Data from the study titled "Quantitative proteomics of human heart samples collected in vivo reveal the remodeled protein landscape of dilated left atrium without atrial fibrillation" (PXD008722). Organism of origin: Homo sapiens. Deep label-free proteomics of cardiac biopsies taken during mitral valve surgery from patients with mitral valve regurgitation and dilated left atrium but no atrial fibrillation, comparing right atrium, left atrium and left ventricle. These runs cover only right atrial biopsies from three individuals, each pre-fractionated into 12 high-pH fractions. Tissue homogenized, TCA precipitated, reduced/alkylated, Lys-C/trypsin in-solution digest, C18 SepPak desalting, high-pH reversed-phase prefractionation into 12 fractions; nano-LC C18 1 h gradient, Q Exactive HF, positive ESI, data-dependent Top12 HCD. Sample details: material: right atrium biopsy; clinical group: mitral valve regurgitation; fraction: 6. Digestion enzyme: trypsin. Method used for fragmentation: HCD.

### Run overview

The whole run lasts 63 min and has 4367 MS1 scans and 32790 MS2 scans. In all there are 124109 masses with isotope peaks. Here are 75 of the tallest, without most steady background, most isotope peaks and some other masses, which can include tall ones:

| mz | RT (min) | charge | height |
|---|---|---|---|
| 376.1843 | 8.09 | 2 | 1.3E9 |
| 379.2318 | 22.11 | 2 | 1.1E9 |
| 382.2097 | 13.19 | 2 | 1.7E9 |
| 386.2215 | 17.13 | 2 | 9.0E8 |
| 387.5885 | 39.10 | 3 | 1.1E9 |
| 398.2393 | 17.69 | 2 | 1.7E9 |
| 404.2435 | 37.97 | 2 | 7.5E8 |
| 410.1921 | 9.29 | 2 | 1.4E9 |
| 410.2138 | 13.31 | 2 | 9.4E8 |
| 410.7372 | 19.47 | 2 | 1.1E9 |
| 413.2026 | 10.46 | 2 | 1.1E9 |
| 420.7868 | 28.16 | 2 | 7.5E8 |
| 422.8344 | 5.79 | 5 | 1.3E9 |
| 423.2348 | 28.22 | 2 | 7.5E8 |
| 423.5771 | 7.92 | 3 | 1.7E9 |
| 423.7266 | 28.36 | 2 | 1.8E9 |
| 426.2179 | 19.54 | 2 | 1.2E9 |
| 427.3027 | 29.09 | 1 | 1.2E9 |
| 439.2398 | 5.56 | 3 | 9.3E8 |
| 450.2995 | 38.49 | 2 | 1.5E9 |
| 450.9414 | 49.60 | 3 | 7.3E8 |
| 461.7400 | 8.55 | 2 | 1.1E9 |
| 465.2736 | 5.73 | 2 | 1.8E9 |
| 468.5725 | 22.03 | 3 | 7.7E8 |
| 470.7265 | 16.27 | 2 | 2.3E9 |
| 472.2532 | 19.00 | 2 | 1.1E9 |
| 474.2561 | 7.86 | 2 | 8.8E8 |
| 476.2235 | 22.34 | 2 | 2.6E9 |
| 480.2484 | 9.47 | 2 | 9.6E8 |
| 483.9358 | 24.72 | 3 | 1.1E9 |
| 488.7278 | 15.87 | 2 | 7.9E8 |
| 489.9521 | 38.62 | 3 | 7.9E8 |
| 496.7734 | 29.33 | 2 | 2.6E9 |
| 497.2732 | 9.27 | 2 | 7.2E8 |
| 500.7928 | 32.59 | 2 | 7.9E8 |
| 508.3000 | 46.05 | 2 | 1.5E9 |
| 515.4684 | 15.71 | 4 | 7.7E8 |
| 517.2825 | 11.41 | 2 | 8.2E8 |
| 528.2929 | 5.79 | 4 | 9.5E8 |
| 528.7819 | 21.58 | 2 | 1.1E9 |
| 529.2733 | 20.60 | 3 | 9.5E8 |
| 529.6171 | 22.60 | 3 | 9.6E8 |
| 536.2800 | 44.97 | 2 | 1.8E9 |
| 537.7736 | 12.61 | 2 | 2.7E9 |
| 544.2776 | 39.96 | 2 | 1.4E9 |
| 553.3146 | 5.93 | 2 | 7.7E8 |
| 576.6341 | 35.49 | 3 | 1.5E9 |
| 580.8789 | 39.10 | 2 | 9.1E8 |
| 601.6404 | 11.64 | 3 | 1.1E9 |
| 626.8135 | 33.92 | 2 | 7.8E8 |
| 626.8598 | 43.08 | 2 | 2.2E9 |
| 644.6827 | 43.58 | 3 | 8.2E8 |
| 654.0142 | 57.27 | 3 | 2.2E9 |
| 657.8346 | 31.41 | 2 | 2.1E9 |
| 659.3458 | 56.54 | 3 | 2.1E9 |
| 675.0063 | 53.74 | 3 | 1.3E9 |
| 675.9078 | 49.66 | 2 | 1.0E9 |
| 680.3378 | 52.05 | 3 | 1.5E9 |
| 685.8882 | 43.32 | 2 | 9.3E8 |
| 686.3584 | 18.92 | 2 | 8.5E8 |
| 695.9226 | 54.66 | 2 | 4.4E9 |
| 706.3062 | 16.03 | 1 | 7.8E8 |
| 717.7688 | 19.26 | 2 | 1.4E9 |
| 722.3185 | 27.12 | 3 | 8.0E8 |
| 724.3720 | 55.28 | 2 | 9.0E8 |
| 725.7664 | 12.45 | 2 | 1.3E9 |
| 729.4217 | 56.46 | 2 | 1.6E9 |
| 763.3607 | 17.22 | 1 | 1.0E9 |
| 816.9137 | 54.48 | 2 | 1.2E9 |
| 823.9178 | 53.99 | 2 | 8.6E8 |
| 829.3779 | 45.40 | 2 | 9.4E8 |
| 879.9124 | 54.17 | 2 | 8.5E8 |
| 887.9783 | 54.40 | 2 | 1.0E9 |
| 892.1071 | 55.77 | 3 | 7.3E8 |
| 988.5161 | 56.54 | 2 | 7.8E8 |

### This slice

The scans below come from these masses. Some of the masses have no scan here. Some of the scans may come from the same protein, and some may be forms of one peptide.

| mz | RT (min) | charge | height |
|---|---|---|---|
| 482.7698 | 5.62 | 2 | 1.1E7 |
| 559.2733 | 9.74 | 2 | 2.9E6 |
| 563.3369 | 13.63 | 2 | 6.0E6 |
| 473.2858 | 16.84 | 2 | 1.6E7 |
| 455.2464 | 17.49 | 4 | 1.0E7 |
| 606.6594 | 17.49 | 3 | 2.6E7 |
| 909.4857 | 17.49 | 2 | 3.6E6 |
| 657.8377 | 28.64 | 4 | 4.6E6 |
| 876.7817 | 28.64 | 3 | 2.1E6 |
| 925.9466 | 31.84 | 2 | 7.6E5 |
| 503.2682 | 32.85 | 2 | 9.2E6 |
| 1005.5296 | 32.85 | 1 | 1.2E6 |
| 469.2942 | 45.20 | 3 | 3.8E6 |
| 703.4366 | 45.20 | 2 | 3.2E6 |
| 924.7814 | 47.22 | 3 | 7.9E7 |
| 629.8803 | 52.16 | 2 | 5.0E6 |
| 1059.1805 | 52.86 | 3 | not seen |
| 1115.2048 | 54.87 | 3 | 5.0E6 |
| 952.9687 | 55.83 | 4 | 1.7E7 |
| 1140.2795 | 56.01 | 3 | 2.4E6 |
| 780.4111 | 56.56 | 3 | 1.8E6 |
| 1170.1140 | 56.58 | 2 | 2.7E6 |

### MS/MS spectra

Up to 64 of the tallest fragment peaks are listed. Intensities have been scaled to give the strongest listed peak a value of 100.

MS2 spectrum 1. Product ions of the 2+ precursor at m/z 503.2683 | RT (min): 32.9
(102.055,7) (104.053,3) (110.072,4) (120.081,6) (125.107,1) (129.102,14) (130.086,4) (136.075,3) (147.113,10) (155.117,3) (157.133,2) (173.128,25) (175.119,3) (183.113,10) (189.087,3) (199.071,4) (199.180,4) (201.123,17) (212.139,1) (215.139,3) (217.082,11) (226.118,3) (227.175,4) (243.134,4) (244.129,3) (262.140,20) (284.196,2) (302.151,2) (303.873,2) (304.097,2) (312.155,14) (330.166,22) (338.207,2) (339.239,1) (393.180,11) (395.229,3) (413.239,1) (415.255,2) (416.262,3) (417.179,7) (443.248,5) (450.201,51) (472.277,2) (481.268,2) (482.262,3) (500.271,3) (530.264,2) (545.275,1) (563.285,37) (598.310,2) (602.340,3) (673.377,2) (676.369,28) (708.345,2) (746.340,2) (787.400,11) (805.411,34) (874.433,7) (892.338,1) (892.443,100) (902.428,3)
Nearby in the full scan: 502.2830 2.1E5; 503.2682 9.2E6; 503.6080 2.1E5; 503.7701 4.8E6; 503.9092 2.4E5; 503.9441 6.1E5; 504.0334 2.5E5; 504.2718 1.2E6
Sequence: ISELLGMDK
Confidence in the match: 99%
Peak labels:
ion	m/z
y1+ +K	147.113
y2+ +D	262.140
y3+ +M	393.180
y4+ +G	450.201
y5+ +L	563.285
y6+ +L	676.369
y7+ +E	805.411
y8+ +S	892.443
b2+ +IS	201.123
b3+ +E	330.166
b4+ +L	443.248
y1-H2O+	129.102
y1-NH3+	130.086
y2-H2O+	244.129
y5-H2O+	545.275
y7-H2O+	787.400
y8-H2O+	874.433
b2-H2O+	183.113
b3-H2O+	312.155
a2+	173.128
a4+	415.255
SE-CO internal	189.087
SE-H2O internal	199.071
LL-CO internal	199.180
EL-CO internal	215.139
SE internal	217.082
LL internal	227.175
EL internal	243.134
LLG internal	284.196
LGM internal	302.151
GMD internal	304.097
ELLG internal	413.239
LGMD internal	417.179
Imm-E	102.055
Imm-M	104.053
Probably mixed in: FGERAFKAWAVAR (3+, m/z 503.61): y1+ 175.119, y4+ 416.262, y5+ 602.340, y6+ 673.377, b6+ 708.345

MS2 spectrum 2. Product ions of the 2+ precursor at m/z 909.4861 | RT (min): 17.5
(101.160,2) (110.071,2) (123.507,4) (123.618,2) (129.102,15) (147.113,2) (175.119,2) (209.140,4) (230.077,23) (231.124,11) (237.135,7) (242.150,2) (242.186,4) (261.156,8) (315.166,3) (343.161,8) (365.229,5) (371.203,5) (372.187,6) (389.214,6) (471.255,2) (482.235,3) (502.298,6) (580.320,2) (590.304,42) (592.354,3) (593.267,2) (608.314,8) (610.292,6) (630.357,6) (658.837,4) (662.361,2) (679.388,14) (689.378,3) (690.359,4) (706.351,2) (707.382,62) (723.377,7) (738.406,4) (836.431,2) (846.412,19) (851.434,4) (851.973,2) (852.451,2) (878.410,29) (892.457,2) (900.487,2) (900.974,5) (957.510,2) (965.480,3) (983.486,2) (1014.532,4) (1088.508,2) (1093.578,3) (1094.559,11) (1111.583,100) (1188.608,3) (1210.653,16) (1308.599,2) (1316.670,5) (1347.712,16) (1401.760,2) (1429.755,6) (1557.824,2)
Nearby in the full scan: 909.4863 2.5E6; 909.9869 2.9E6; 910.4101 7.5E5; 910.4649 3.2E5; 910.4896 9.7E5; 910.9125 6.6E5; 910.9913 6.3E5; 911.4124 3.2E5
Sequence: DNIKHVPGGGNVQIQNK
Confidence in the match: 99%
Peak labels:
ion	m/z
y1+ +K	147.113
y2+ +N	261.156
y3+ +Q	389.214
y4+ +I	502.298
y5+ +Q	630.357
y8+ +GNV	900.487
y9+ +G	957.510
y10+ +G	1014.532
y11+ +P	1111.583
y12+ +V	1210.653
y13+ +H	1347.712
y14++ +K	738.406
y16++ +NI	851.973
b2+ +DN	230.077
b3+ +I	343.161
b4+ +K	471.255
b5+ +H	608.314
b6+ +V	707.382
b12+	1188.608
b13+ +Q	1316.670
b13++	658.837
b14+ +I	1429.755
b15+ +Q	1557.824
b16++ +N	836.431
y1-H2O+	129.102
y3-H2O+	371.203
y3-NH3+	372.187
y11-NH3+	1094.559
b5-H2O+	590.304
b6-H2O+	689.378
b6-NH3+	690.359
a3+	315.166
a5+	580.320
a6+	679.388
a14+	1401.760
p-NH3++	900.974
HV-CO internal	209.140
HV internal	237.135
QI internal	242.150
IK internal	242.186
KHV internal	365.229
PGGGNV internal	482.235
Imm-H	110.071

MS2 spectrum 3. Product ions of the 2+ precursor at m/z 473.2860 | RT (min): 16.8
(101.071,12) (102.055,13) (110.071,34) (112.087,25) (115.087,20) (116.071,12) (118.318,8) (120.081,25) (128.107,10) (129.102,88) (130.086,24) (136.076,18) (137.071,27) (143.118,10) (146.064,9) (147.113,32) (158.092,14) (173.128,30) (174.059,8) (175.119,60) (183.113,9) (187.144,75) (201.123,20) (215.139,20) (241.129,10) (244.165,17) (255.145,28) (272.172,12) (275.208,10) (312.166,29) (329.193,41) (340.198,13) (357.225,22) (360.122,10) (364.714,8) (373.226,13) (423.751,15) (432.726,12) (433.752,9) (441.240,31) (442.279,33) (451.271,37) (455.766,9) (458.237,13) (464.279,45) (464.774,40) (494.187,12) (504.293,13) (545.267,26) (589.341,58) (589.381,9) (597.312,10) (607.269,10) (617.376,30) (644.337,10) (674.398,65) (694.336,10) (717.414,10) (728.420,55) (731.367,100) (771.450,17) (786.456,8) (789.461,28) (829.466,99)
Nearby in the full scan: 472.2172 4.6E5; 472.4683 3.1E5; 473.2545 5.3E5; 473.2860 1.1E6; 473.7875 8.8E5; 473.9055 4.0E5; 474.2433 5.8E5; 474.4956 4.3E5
Sequence: VTRFLGPR
Confidence in the match: 99%
Peak labels:
ion	m/z
y1+ +R	175.119
y2+ +P	272.172
y3+ +G	329.193
y4+ +L	442.279
y5+ +F	589.341
y6++ +R	373.226
y7++ +T	423.751
b2+ +VT	201.123
b3+ +R	357.225
b4+ +F	504.293
b5+ +L	617.376
b6+ +G	674.398
b7+ +P	771.450
y1-NH3+	158.092
y2-NH3+	255.145
y3-NH3+	312.166
y6-NH3+	728.420
y6-NH3++	364.714
y7-NH3+	829.466
b2-H2O+	183.113
b3-NH3+	340.198
a2+	173.128
a5+	589.381
p-H2O++	464.279
p-NH3++	464.774
Imm-R-NH3	112.087
Imm-F	120.081

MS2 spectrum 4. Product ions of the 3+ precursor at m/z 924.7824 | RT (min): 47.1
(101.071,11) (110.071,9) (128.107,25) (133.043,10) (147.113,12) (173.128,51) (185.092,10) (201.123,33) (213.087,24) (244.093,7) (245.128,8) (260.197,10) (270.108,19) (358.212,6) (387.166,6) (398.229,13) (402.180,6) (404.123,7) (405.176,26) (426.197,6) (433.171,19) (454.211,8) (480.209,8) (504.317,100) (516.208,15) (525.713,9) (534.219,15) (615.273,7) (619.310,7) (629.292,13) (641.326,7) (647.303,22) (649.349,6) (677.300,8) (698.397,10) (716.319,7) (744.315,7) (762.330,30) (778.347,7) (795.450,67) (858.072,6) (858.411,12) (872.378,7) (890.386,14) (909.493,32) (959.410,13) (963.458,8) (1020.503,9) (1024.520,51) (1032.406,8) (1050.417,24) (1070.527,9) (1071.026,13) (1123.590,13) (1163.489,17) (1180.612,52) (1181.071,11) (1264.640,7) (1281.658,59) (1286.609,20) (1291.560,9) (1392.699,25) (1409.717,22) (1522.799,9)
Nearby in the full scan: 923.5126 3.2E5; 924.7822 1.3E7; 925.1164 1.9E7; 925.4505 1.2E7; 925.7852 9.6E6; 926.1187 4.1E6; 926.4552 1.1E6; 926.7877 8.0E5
Sequence: none found

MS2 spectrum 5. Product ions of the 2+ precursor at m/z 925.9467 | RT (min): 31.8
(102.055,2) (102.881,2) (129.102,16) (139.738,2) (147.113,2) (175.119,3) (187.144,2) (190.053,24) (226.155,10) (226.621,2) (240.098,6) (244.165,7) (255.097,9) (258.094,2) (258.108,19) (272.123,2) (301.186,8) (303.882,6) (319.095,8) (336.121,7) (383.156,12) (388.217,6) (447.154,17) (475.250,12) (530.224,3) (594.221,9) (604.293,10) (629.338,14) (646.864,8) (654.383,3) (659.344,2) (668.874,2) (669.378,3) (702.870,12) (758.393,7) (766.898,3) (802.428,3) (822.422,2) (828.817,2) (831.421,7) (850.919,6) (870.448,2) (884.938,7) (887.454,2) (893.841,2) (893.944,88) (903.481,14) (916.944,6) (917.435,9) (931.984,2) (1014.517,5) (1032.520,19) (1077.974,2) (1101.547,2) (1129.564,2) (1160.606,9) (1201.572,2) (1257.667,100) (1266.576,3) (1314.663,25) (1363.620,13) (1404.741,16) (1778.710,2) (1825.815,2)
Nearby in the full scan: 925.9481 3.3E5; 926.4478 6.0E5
Sequence: [+42.0106]-M[+15.9949]EQFPKETVVESSGPK
Confidence in the match: 99%
Peak labels:
ion	m/z
y1+ +K	147.113
y2+ +P	244.165
y3+ +G	301.186
y4+ +S	388.217
y5+ +S	475.250
y6+ +E	604.293
y8+ +VV	802.428
y9+ +T	903.481
y10+ +E	1032.520
y11+ +K	1160.606
y12+ +P	1257.667
y12++	629.338
y13+ +F	1404.741
y13++	702.870
y14++ +Q	766.898
y15++ +E	831.421
b1+ +[+42.0106]-M[+15.9949]	190.053
b2+ +E	319.095
b3+ +Q	447.154
b4+ +F	594.221
y1-H2O+	129.102
y2-H2O+	226.155
y10-H2O+	1014.517
y14-NH3++	758.393
y15-H2O++	822.422
b2-CH4SO+	255.097
b3-CH4SO+	383.156
b4-CH4SO+	530.224
p-CH4SO++	893.944
p-H2O++	916.944
p-NH3++	917.435
EQ-H2O internal	240.098
EQ internal	258.108
PKETVV internal	654.383
Imm-E	102.055

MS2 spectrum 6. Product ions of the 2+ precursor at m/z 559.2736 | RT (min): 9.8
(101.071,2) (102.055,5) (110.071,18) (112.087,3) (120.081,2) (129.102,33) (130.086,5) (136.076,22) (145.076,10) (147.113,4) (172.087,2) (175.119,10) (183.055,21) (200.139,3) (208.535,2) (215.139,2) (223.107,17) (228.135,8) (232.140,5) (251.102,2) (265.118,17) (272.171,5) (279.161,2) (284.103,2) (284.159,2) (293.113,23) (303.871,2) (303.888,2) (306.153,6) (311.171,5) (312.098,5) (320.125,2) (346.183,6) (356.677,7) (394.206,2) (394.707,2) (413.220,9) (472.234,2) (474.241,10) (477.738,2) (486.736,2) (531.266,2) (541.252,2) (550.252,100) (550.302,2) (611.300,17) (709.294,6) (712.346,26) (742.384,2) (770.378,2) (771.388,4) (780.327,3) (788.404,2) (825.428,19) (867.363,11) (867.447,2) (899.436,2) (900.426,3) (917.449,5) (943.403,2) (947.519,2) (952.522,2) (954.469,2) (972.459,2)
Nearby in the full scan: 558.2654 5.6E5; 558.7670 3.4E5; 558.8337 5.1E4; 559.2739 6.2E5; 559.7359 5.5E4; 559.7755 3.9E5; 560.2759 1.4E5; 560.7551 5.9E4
Sequence: YEITHQGNR
Confidence in the match: 99%
Peak labels:
ion	m/z
y1+ +R	175.119
y3+ +GN	346.183
y4+ +Q	474.241
y5+ +H	611.300
y5++	306.153
y6+ +T	712.346
y6++	356.677
y7+ +I	825.428
y7++	413.220
y8+ +E	954.469
y8++	477.738
b2+ +YE	293.113
a2+	265.118
Imm-Q	101.071
Imm-E	102.055
Imm-H	110.071
Imm-R-NH3	112.087
Imm-Y	136.076

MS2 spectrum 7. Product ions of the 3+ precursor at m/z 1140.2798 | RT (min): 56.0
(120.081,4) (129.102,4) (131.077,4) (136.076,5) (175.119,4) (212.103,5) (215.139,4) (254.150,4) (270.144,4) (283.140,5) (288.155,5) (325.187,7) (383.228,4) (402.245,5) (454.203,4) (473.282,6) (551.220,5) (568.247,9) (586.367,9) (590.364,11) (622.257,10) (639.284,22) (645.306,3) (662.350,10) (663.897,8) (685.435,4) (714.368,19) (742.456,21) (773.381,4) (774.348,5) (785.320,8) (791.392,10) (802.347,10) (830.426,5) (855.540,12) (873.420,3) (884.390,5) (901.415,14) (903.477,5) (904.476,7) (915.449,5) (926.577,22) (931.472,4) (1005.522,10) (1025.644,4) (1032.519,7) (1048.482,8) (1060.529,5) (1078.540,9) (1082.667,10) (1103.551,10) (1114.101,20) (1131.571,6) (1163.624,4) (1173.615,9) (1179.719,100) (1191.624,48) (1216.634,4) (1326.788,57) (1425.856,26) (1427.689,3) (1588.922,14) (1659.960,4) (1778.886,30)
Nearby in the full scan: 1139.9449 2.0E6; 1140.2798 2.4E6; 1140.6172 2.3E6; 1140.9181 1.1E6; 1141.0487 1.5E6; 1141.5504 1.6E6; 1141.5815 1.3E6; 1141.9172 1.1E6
Sequence: SVTLEDGKTFIPGQGNNAYVFPGVALGVIAGGIR with an M+1 precursor
Confidence in the match: 99%
Peak labels:
ion	m/z
y1+ +R	175.119
y4+ +GGI	402.245
y5+ +A	473.282
y6+ +I	586.367
y7+ +V	685.435
y8+ +G	742.456
y9+ +L	855.540
y10+ +A	926.577
y11+ +V	1025.644
y12+ +G	1082.667
y13+ +P	1179.719
y13++	590.364
y14+ +F	1326.788
y14++	663.897
y15+ +V	1425.856
y16+ +Y	1588.922
y17+ +A	1659.960
y23++	1114.101
b3+ +SVT	288.155
b6+ +LED	645.306
b8+ +GK	830.426
b9+ +T	931.472
b10+ +F	1078.540
b11+ +I	1191.624
b18++	915.449
b3-H2O+	270.144
b4-H2O+	383.228
b10-H2O+	1060.529
b11-H2O+	1173.615
a9+	903.477
a11+	1163.624
TL internal	215.139
PGV internal	254.150
PGQ internal	283.140
PGVA internal	325.187
PGQGN internal	454.203
PGQGNN internal	568.247
Imm-F	120.081
Imm-Y	136.076
a9+ isotope	904.476

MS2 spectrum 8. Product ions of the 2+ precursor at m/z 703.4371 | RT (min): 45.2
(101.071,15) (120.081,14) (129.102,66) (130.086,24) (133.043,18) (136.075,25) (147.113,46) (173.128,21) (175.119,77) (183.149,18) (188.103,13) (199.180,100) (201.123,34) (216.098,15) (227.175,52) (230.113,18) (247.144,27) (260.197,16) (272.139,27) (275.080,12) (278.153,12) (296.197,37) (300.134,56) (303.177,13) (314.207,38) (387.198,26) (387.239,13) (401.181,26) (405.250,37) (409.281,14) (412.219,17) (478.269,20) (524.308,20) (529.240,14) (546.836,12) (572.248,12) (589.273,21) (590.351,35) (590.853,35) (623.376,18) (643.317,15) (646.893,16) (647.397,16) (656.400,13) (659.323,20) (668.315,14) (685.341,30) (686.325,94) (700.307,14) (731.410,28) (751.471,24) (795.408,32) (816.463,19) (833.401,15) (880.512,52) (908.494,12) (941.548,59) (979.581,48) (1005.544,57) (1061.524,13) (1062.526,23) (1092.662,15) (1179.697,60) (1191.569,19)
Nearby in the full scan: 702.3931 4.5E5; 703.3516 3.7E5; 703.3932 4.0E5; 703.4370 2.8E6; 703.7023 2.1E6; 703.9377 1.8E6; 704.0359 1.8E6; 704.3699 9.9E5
Sequence: LLSLVEKVTYLK
Confidence in the match: 99%
Peak labels:
ion	m/z
y1+ +K	147.113
y2+ +L	260.197
y4+ +TY	524.308
y5+ +V	623.376
y6+ +K	751.471
y7+ +E	880.512
y8+ +V	979.581
y9+ +L	1092.662
y9++	546.836
y10+ +S	1179.697
y10++	590.351
y11++ +L	646.893
b2+ +LL	227.175
b3+ +S	314.207
y1-H2O+	129.102
y1-NH3+	130.086
b3-H2O+	296.197
b4-H2O+	409.281
a2+	199.180
Imm-Y	136.075
y10++ isotope	590.853
y11++ isotope	647.397
Probably mixed in: KIYPTVNC[+57.0215]QPLGMISLM[+15.9949]K (3+, m/z 703.70): b3+ 405.250, y7+ 795.408, b7+ 816.463, y8+ 908.494, y9+ 1005.544

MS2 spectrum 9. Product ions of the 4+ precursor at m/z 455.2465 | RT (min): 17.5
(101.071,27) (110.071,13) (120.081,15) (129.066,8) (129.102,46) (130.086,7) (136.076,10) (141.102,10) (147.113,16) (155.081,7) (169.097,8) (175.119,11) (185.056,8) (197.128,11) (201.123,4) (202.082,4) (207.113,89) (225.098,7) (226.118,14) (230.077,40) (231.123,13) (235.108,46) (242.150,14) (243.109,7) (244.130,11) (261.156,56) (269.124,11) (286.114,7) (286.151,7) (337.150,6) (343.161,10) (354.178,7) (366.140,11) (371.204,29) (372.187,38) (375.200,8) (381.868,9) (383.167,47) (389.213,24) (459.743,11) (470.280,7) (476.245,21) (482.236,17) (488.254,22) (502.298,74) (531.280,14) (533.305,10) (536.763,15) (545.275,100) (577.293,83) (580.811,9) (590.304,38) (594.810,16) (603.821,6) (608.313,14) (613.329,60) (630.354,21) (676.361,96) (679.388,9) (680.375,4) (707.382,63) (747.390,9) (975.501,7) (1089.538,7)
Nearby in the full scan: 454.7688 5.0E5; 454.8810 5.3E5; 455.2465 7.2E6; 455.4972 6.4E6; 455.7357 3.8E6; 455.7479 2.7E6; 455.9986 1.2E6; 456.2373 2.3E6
Same neutral mass as scan 2, in a different charge state and at about the same time. The peaks in common include scan 2's b3+, b5+, b6+, y1+, y2+, y3+, y4+ and y5+.
Sequence: DNIKHVPGGGNVQIQNK
Confidence in the match: 99%
Peak labels:
ion	m/z
y1+ +K	147.113
y2+ +N	261.156
y3+ +Q	389.213
y4+ +I	502.298
y5+ +Q	630.354
b2+ +DN	230.077
b3+ +I	343.161
b5+ +KH	608.313
b6+ +V	707.382
b9++ +PGG	459.743
b10+ +G	975.501
b10++	488.254
b11+ +N	1089.538
b11++	545.275
b12++ +V	594.810
y1-H2O+	129.102
y1-NH3+	130.086
y2-NH3+	244.130
y3-H2O+	371.204
y3-NH3+	372.187
y5-NH3+	613.329
b5-H2O+	590.304
b11-NH3++	536.763
a2+	202.082
a6+	679.388
PG internal	155.081
VP internal	197.128
QI internal	242.150
QN internal	243.109
PGGG internal	269.124
GGGN internal	286.114
PGGGN internal	383.167
PGGGNV internal	482.236
Imm-Q	101.071
Imm-H	110.071

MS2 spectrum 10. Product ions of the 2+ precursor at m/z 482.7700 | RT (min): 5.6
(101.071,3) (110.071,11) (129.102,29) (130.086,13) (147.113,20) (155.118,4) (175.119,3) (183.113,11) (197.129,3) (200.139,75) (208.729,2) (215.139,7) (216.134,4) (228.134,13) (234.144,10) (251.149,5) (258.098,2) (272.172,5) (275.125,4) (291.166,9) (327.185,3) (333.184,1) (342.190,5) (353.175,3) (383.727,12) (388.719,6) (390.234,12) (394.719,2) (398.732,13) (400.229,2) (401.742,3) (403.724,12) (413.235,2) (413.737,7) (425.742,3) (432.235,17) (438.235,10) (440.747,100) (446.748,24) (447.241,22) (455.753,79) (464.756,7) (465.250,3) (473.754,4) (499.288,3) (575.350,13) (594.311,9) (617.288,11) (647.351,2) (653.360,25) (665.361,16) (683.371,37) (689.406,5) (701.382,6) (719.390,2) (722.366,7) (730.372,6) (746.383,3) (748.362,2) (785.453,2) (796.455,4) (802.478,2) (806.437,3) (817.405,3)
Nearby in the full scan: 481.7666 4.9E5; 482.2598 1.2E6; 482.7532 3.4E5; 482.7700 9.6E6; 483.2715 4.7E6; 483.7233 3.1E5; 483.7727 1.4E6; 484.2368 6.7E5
Sequence: unidentified

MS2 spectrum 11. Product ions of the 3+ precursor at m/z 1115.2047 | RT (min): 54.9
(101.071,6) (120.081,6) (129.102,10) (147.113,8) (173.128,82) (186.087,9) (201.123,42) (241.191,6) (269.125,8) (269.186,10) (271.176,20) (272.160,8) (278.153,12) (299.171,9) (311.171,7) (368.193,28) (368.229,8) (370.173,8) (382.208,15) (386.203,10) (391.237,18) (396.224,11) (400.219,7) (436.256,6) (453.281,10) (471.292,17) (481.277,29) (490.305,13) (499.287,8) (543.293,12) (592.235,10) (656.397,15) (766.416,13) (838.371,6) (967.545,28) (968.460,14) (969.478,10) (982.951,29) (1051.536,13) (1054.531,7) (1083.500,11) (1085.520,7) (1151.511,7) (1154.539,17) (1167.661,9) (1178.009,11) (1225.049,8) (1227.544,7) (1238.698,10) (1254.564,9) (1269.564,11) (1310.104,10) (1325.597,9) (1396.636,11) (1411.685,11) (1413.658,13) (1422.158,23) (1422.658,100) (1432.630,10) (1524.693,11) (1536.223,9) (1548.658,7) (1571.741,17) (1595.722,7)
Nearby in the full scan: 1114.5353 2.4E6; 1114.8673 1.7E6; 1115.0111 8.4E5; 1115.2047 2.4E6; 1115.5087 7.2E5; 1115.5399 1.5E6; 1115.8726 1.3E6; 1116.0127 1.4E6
Sequence: TVAGGLPGAGLFGPKN[+0.9840]DLEDYDADSDFEVLMK with an M+1 precursor
Confidence in the match: 85%
Lower-ranked matches: TVAGGLPGAGLFGPKNDLEDYDADSDFEVLMK with an M+2 precursor, probability 5%
Peak labels for the leading candidate:
ion	m/z
y1+ +K	147.113
y2+ +M	278.153
y3+ +L	391.237
y4+ +V	490.305
y6+ +FE	766.416
y9+ +DSD	1083.500
y10+ +A	1154.539
y11+ +D	1269.564
y12+ +Y	1432.630
y20++	1151.511
y21++ +F	1225.049
y23++ +GL	1310.104
y26++ +PGA	1422.658
y29++ +GGL	1536.223
y30++ +A	1571.741
b2+ +TV	201.123
b3+ +A	272.160
b5+ +GG	386.203
b6+ +L	499.287
y1-H2O+	129.102
b4-H2O+	311.171
b5-H2O+	368.193
b6-H2O+	481.277
b30-NH3++	1524.693
a2+	173.128
a6+	471.292
AGG internal	186.087
AGGL internal	299.171
PGAGL internal	396.224
PGAGLF internal	543.293
Imm-F	120.081

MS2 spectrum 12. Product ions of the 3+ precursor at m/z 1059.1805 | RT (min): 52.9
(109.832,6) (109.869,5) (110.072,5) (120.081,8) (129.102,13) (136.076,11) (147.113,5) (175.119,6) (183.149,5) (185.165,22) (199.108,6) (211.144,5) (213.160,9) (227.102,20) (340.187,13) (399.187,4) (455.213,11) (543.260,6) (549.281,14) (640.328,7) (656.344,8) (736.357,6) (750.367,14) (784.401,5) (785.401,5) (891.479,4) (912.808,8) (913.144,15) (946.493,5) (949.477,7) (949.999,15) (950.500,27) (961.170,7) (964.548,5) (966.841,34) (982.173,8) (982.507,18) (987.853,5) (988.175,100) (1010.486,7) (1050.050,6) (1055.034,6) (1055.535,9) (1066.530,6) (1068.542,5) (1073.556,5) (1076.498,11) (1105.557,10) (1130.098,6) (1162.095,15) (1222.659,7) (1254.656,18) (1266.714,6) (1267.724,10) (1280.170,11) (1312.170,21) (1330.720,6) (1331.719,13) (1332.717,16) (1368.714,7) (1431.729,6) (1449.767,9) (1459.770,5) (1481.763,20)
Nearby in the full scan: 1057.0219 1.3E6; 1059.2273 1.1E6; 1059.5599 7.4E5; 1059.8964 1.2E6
Sequence: no confident match

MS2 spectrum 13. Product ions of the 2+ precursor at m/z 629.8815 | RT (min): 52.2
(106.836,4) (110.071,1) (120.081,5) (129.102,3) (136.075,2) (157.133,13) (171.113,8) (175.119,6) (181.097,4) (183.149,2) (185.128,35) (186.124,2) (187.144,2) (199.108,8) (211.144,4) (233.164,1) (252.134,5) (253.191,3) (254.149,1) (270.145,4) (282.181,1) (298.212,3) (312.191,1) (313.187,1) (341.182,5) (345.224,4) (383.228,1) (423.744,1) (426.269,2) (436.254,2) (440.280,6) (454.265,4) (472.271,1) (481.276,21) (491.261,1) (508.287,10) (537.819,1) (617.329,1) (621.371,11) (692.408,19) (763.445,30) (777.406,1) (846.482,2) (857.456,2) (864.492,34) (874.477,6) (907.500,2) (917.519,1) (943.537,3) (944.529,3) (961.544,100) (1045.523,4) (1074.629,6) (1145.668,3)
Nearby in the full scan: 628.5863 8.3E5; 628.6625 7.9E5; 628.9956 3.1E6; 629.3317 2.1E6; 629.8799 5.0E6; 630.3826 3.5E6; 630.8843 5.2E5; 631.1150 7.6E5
Sequence: LALPTAALYGLR
Confidence in the match: 99%
Peak labels:
ion	m/z
y1+ +R	175.119
y3+ +GL	345.224
y4+ +Y	508.287
y5+ +L	621.371
y6+ +A	692.408
y7+ +A	763.445
y8+ +T	864.492
y9+ +P	961.544
y9++	481.276
y10+ +L	1074.629
y10++	537.819
y11+ +A	1145.668
b2+ +LA	185.128
b3+ +L	298.212
y4-NH3+	491.261
y8-H2O+	846.482
y8-H2O++	423.744
y9-H2O+	943.537
y9-H2O++	472.271
a2+	157.133
GL internal	171.113
PT-H2O internal	181.097
LP-CO internal	183.149
PT internal	199.108
LP internal	211.144
PTA-H2O internal	252.134
PTA internal	270.145
ALP internal	282.181
LPT internal	312.191
PTAA internal	341.182
ALPT internal	383.228
PTAAL internal	454.265
PTAALY internal	617.329
Imm-Y	136.075

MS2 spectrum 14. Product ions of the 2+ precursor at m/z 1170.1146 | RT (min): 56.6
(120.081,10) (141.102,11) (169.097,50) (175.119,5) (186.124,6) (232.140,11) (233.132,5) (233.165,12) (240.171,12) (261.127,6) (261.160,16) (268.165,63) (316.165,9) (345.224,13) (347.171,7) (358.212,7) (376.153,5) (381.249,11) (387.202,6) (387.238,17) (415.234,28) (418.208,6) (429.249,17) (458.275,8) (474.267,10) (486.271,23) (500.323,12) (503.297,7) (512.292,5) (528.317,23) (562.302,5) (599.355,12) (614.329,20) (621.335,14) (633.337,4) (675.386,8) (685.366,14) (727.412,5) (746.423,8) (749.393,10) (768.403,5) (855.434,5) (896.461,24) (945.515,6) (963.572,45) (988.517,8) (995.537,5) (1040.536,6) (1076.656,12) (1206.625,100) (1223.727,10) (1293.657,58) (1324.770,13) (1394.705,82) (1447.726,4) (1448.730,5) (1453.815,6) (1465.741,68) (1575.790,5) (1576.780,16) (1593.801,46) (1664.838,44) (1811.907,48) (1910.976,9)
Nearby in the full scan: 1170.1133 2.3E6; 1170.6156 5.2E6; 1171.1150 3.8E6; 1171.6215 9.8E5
Sequence: LFPAVFAQATSPNVFQFELGR
Confidence in the match: 99%
Peak labels:
ion	m/z
y1+ +R	175.119
y2+ +G	232.140
y3+ +L	345.224
y4+ +E	474.267
y5+ +F	621.335
y6+ +Q	749.393
y7+ +F	896.461
y8+ +V	995.537
y10+ +PN	1206.625
y11+ +S	1293.657
y12+ +T	1394.705
y13+ +A	1465.741
y14+ +Q	1593.801
y15+ +A	1664.838
y16+ +F	1811.907
y17+ +V	1910.976
b2+ +LF	261.160
b3+ +P	358.212
b4+ +A	429.249
b5+ +V	528.317
b6+ +F	675.386
b7+ +A	746.423
b9+ +QA	945.515
y13-H2O+	1447.726
y14-H2O+	1575.790
y14-NH3+	1576.780
a2+	233.165
a5+	500.323
PA-CO internal	141.102
PA internal	169.097
PAV internal	268.165
FPA internal	316.165
FAQ internal	347.171
FPAV internal	415.234
FAQA internal	418.208
PAVFA internal	486.271
PAVFAQ internal	614.329
Imm-F	120.081
y13-H2O+ isotope	1448.730

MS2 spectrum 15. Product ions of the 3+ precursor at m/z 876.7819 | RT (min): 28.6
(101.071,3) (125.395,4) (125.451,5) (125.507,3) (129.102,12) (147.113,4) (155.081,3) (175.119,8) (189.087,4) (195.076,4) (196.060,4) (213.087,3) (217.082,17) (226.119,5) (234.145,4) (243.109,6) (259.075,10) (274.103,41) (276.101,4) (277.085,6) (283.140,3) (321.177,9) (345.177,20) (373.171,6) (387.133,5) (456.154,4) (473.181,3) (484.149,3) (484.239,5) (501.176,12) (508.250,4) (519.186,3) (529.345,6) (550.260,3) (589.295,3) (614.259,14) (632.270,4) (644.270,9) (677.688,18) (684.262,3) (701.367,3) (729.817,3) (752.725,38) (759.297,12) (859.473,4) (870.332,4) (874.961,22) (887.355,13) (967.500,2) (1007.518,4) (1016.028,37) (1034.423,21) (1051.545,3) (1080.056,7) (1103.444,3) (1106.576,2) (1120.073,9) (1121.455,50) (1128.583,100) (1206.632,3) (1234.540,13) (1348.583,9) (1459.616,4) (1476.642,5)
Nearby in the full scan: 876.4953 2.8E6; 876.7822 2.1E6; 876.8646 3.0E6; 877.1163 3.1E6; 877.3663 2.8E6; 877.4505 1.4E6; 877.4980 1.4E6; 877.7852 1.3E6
Sequence: SEGVPGAPGQPTHSLTPQPTRPFNR
Confidence in the match: 90%
Peak labels:
ion	m/z
y1+ +R	175.119
y15++	874.961
y17++ +GQ	967.500
y18++ +P	1016.028
y19++ +A	1051.545
y20++ +G	1080.056
y21++ +P	1128.583
y23++ +GV	1206.632
b2+ +SE	217.082
b3+ +G	274.103
b4+ +V	373.171
y18-NH3++	1007.518
y21-NH3++	1120.073
a2+	189.087
a4+	345.177
PGA internal	226.119
PGQ internal	283.140
PGAPGQ internal	508.250
Imm-Q	101.071
Probably mixed in: EM[+15.9949]QNLSFQDC[+57.0215]YSSK (2+, m/z 876.87): y1+ 147.113, y2+ 234.145, b2+ 277.085, y3+ 321.177, y4+ 484.239, b4+ 519.186, b5+ 632.270, y5+ 644.270, y6+ 759.297, y7+ 887.355, y8+ 1034.423, y9+ 1121.455, y10+ 1234.540, y11+ 1348.583, y12+ 1476.642

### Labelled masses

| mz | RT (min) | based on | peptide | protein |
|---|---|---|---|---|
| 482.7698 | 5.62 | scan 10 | unassigned | - |
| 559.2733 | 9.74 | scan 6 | YEITHQGNR | ALPK3 |
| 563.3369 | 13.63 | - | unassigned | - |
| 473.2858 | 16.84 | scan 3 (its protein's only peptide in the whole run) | VTRFLGPR | UQCR11 (rests on one peptide) |
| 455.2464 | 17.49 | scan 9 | DNIKHVPGGGNVQIQNK | MAP4 |
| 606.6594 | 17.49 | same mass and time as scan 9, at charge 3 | DNIKHVPGGGNVQIQNK | MAP4 |
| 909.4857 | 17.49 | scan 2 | DNIKHVPGGGNVQIQNK | MAP4 |
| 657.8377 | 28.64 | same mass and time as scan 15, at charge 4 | SEGVPGAPGQPTHSLTPQPTRPFNR | ALPK3 |
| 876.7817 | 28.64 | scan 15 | SEGVPGAPGQPTHSLTPQPTRPFNR | ALPK3 |
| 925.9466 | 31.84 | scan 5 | [+42.0106]-M[+15.9949]EQFPKETVVESSGPK | SPTA1 |
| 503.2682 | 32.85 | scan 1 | ISELLGMDK | RYR2 |
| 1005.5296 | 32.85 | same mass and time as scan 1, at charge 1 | ISELLGMDK | RYR2 |
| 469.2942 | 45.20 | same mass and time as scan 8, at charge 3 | LLSLVEKVTYLK | RYR2 |
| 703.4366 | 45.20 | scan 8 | LLSLVEKVTYLK | RYR2 |
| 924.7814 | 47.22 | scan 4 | unassigned | - |
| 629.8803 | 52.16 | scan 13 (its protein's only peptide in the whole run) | LALPTAALYGLR | TNS2 (rests on one peptide) |
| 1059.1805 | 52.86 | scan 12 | unassigned | - |
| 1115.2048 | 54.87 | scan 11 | TVAGGLPGAGLFGPKN[+0.9840]DLEDYDADSDFEVLMK with an M+1 precursor | RYR2 |
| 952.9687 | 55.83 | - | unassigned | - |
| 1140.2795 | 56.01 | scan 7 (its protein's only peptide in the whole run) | SVTLEDGKTFIPGQGNNAYVFPGVALGVIAGGIR with an M+1 precursor | ME3 (rests on one peptide) |
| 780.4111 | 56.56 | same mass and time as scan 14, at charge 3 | LFPAVFAQATSPNVFQFELGR | RYR2 |
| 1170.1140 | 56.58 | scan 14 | LFPAVFAQATSPNVFQFELGR | RYR2 |

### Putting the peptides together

- Scans 1, 8, 11 and 14: 4 peptides of Ryanodine receptor 2 (RYR2, Q92736). These scans cover residues 1317-1348, 1539-1559, 2029-2040 and 4666-4674 of its 4967 residues.
- Scans 6 and 15: 2 peptides of Alpha-protein kinase 3 (ALPK3, Q96L96). These scans cover residues 126-134 and 456-480 of its 1705 residues.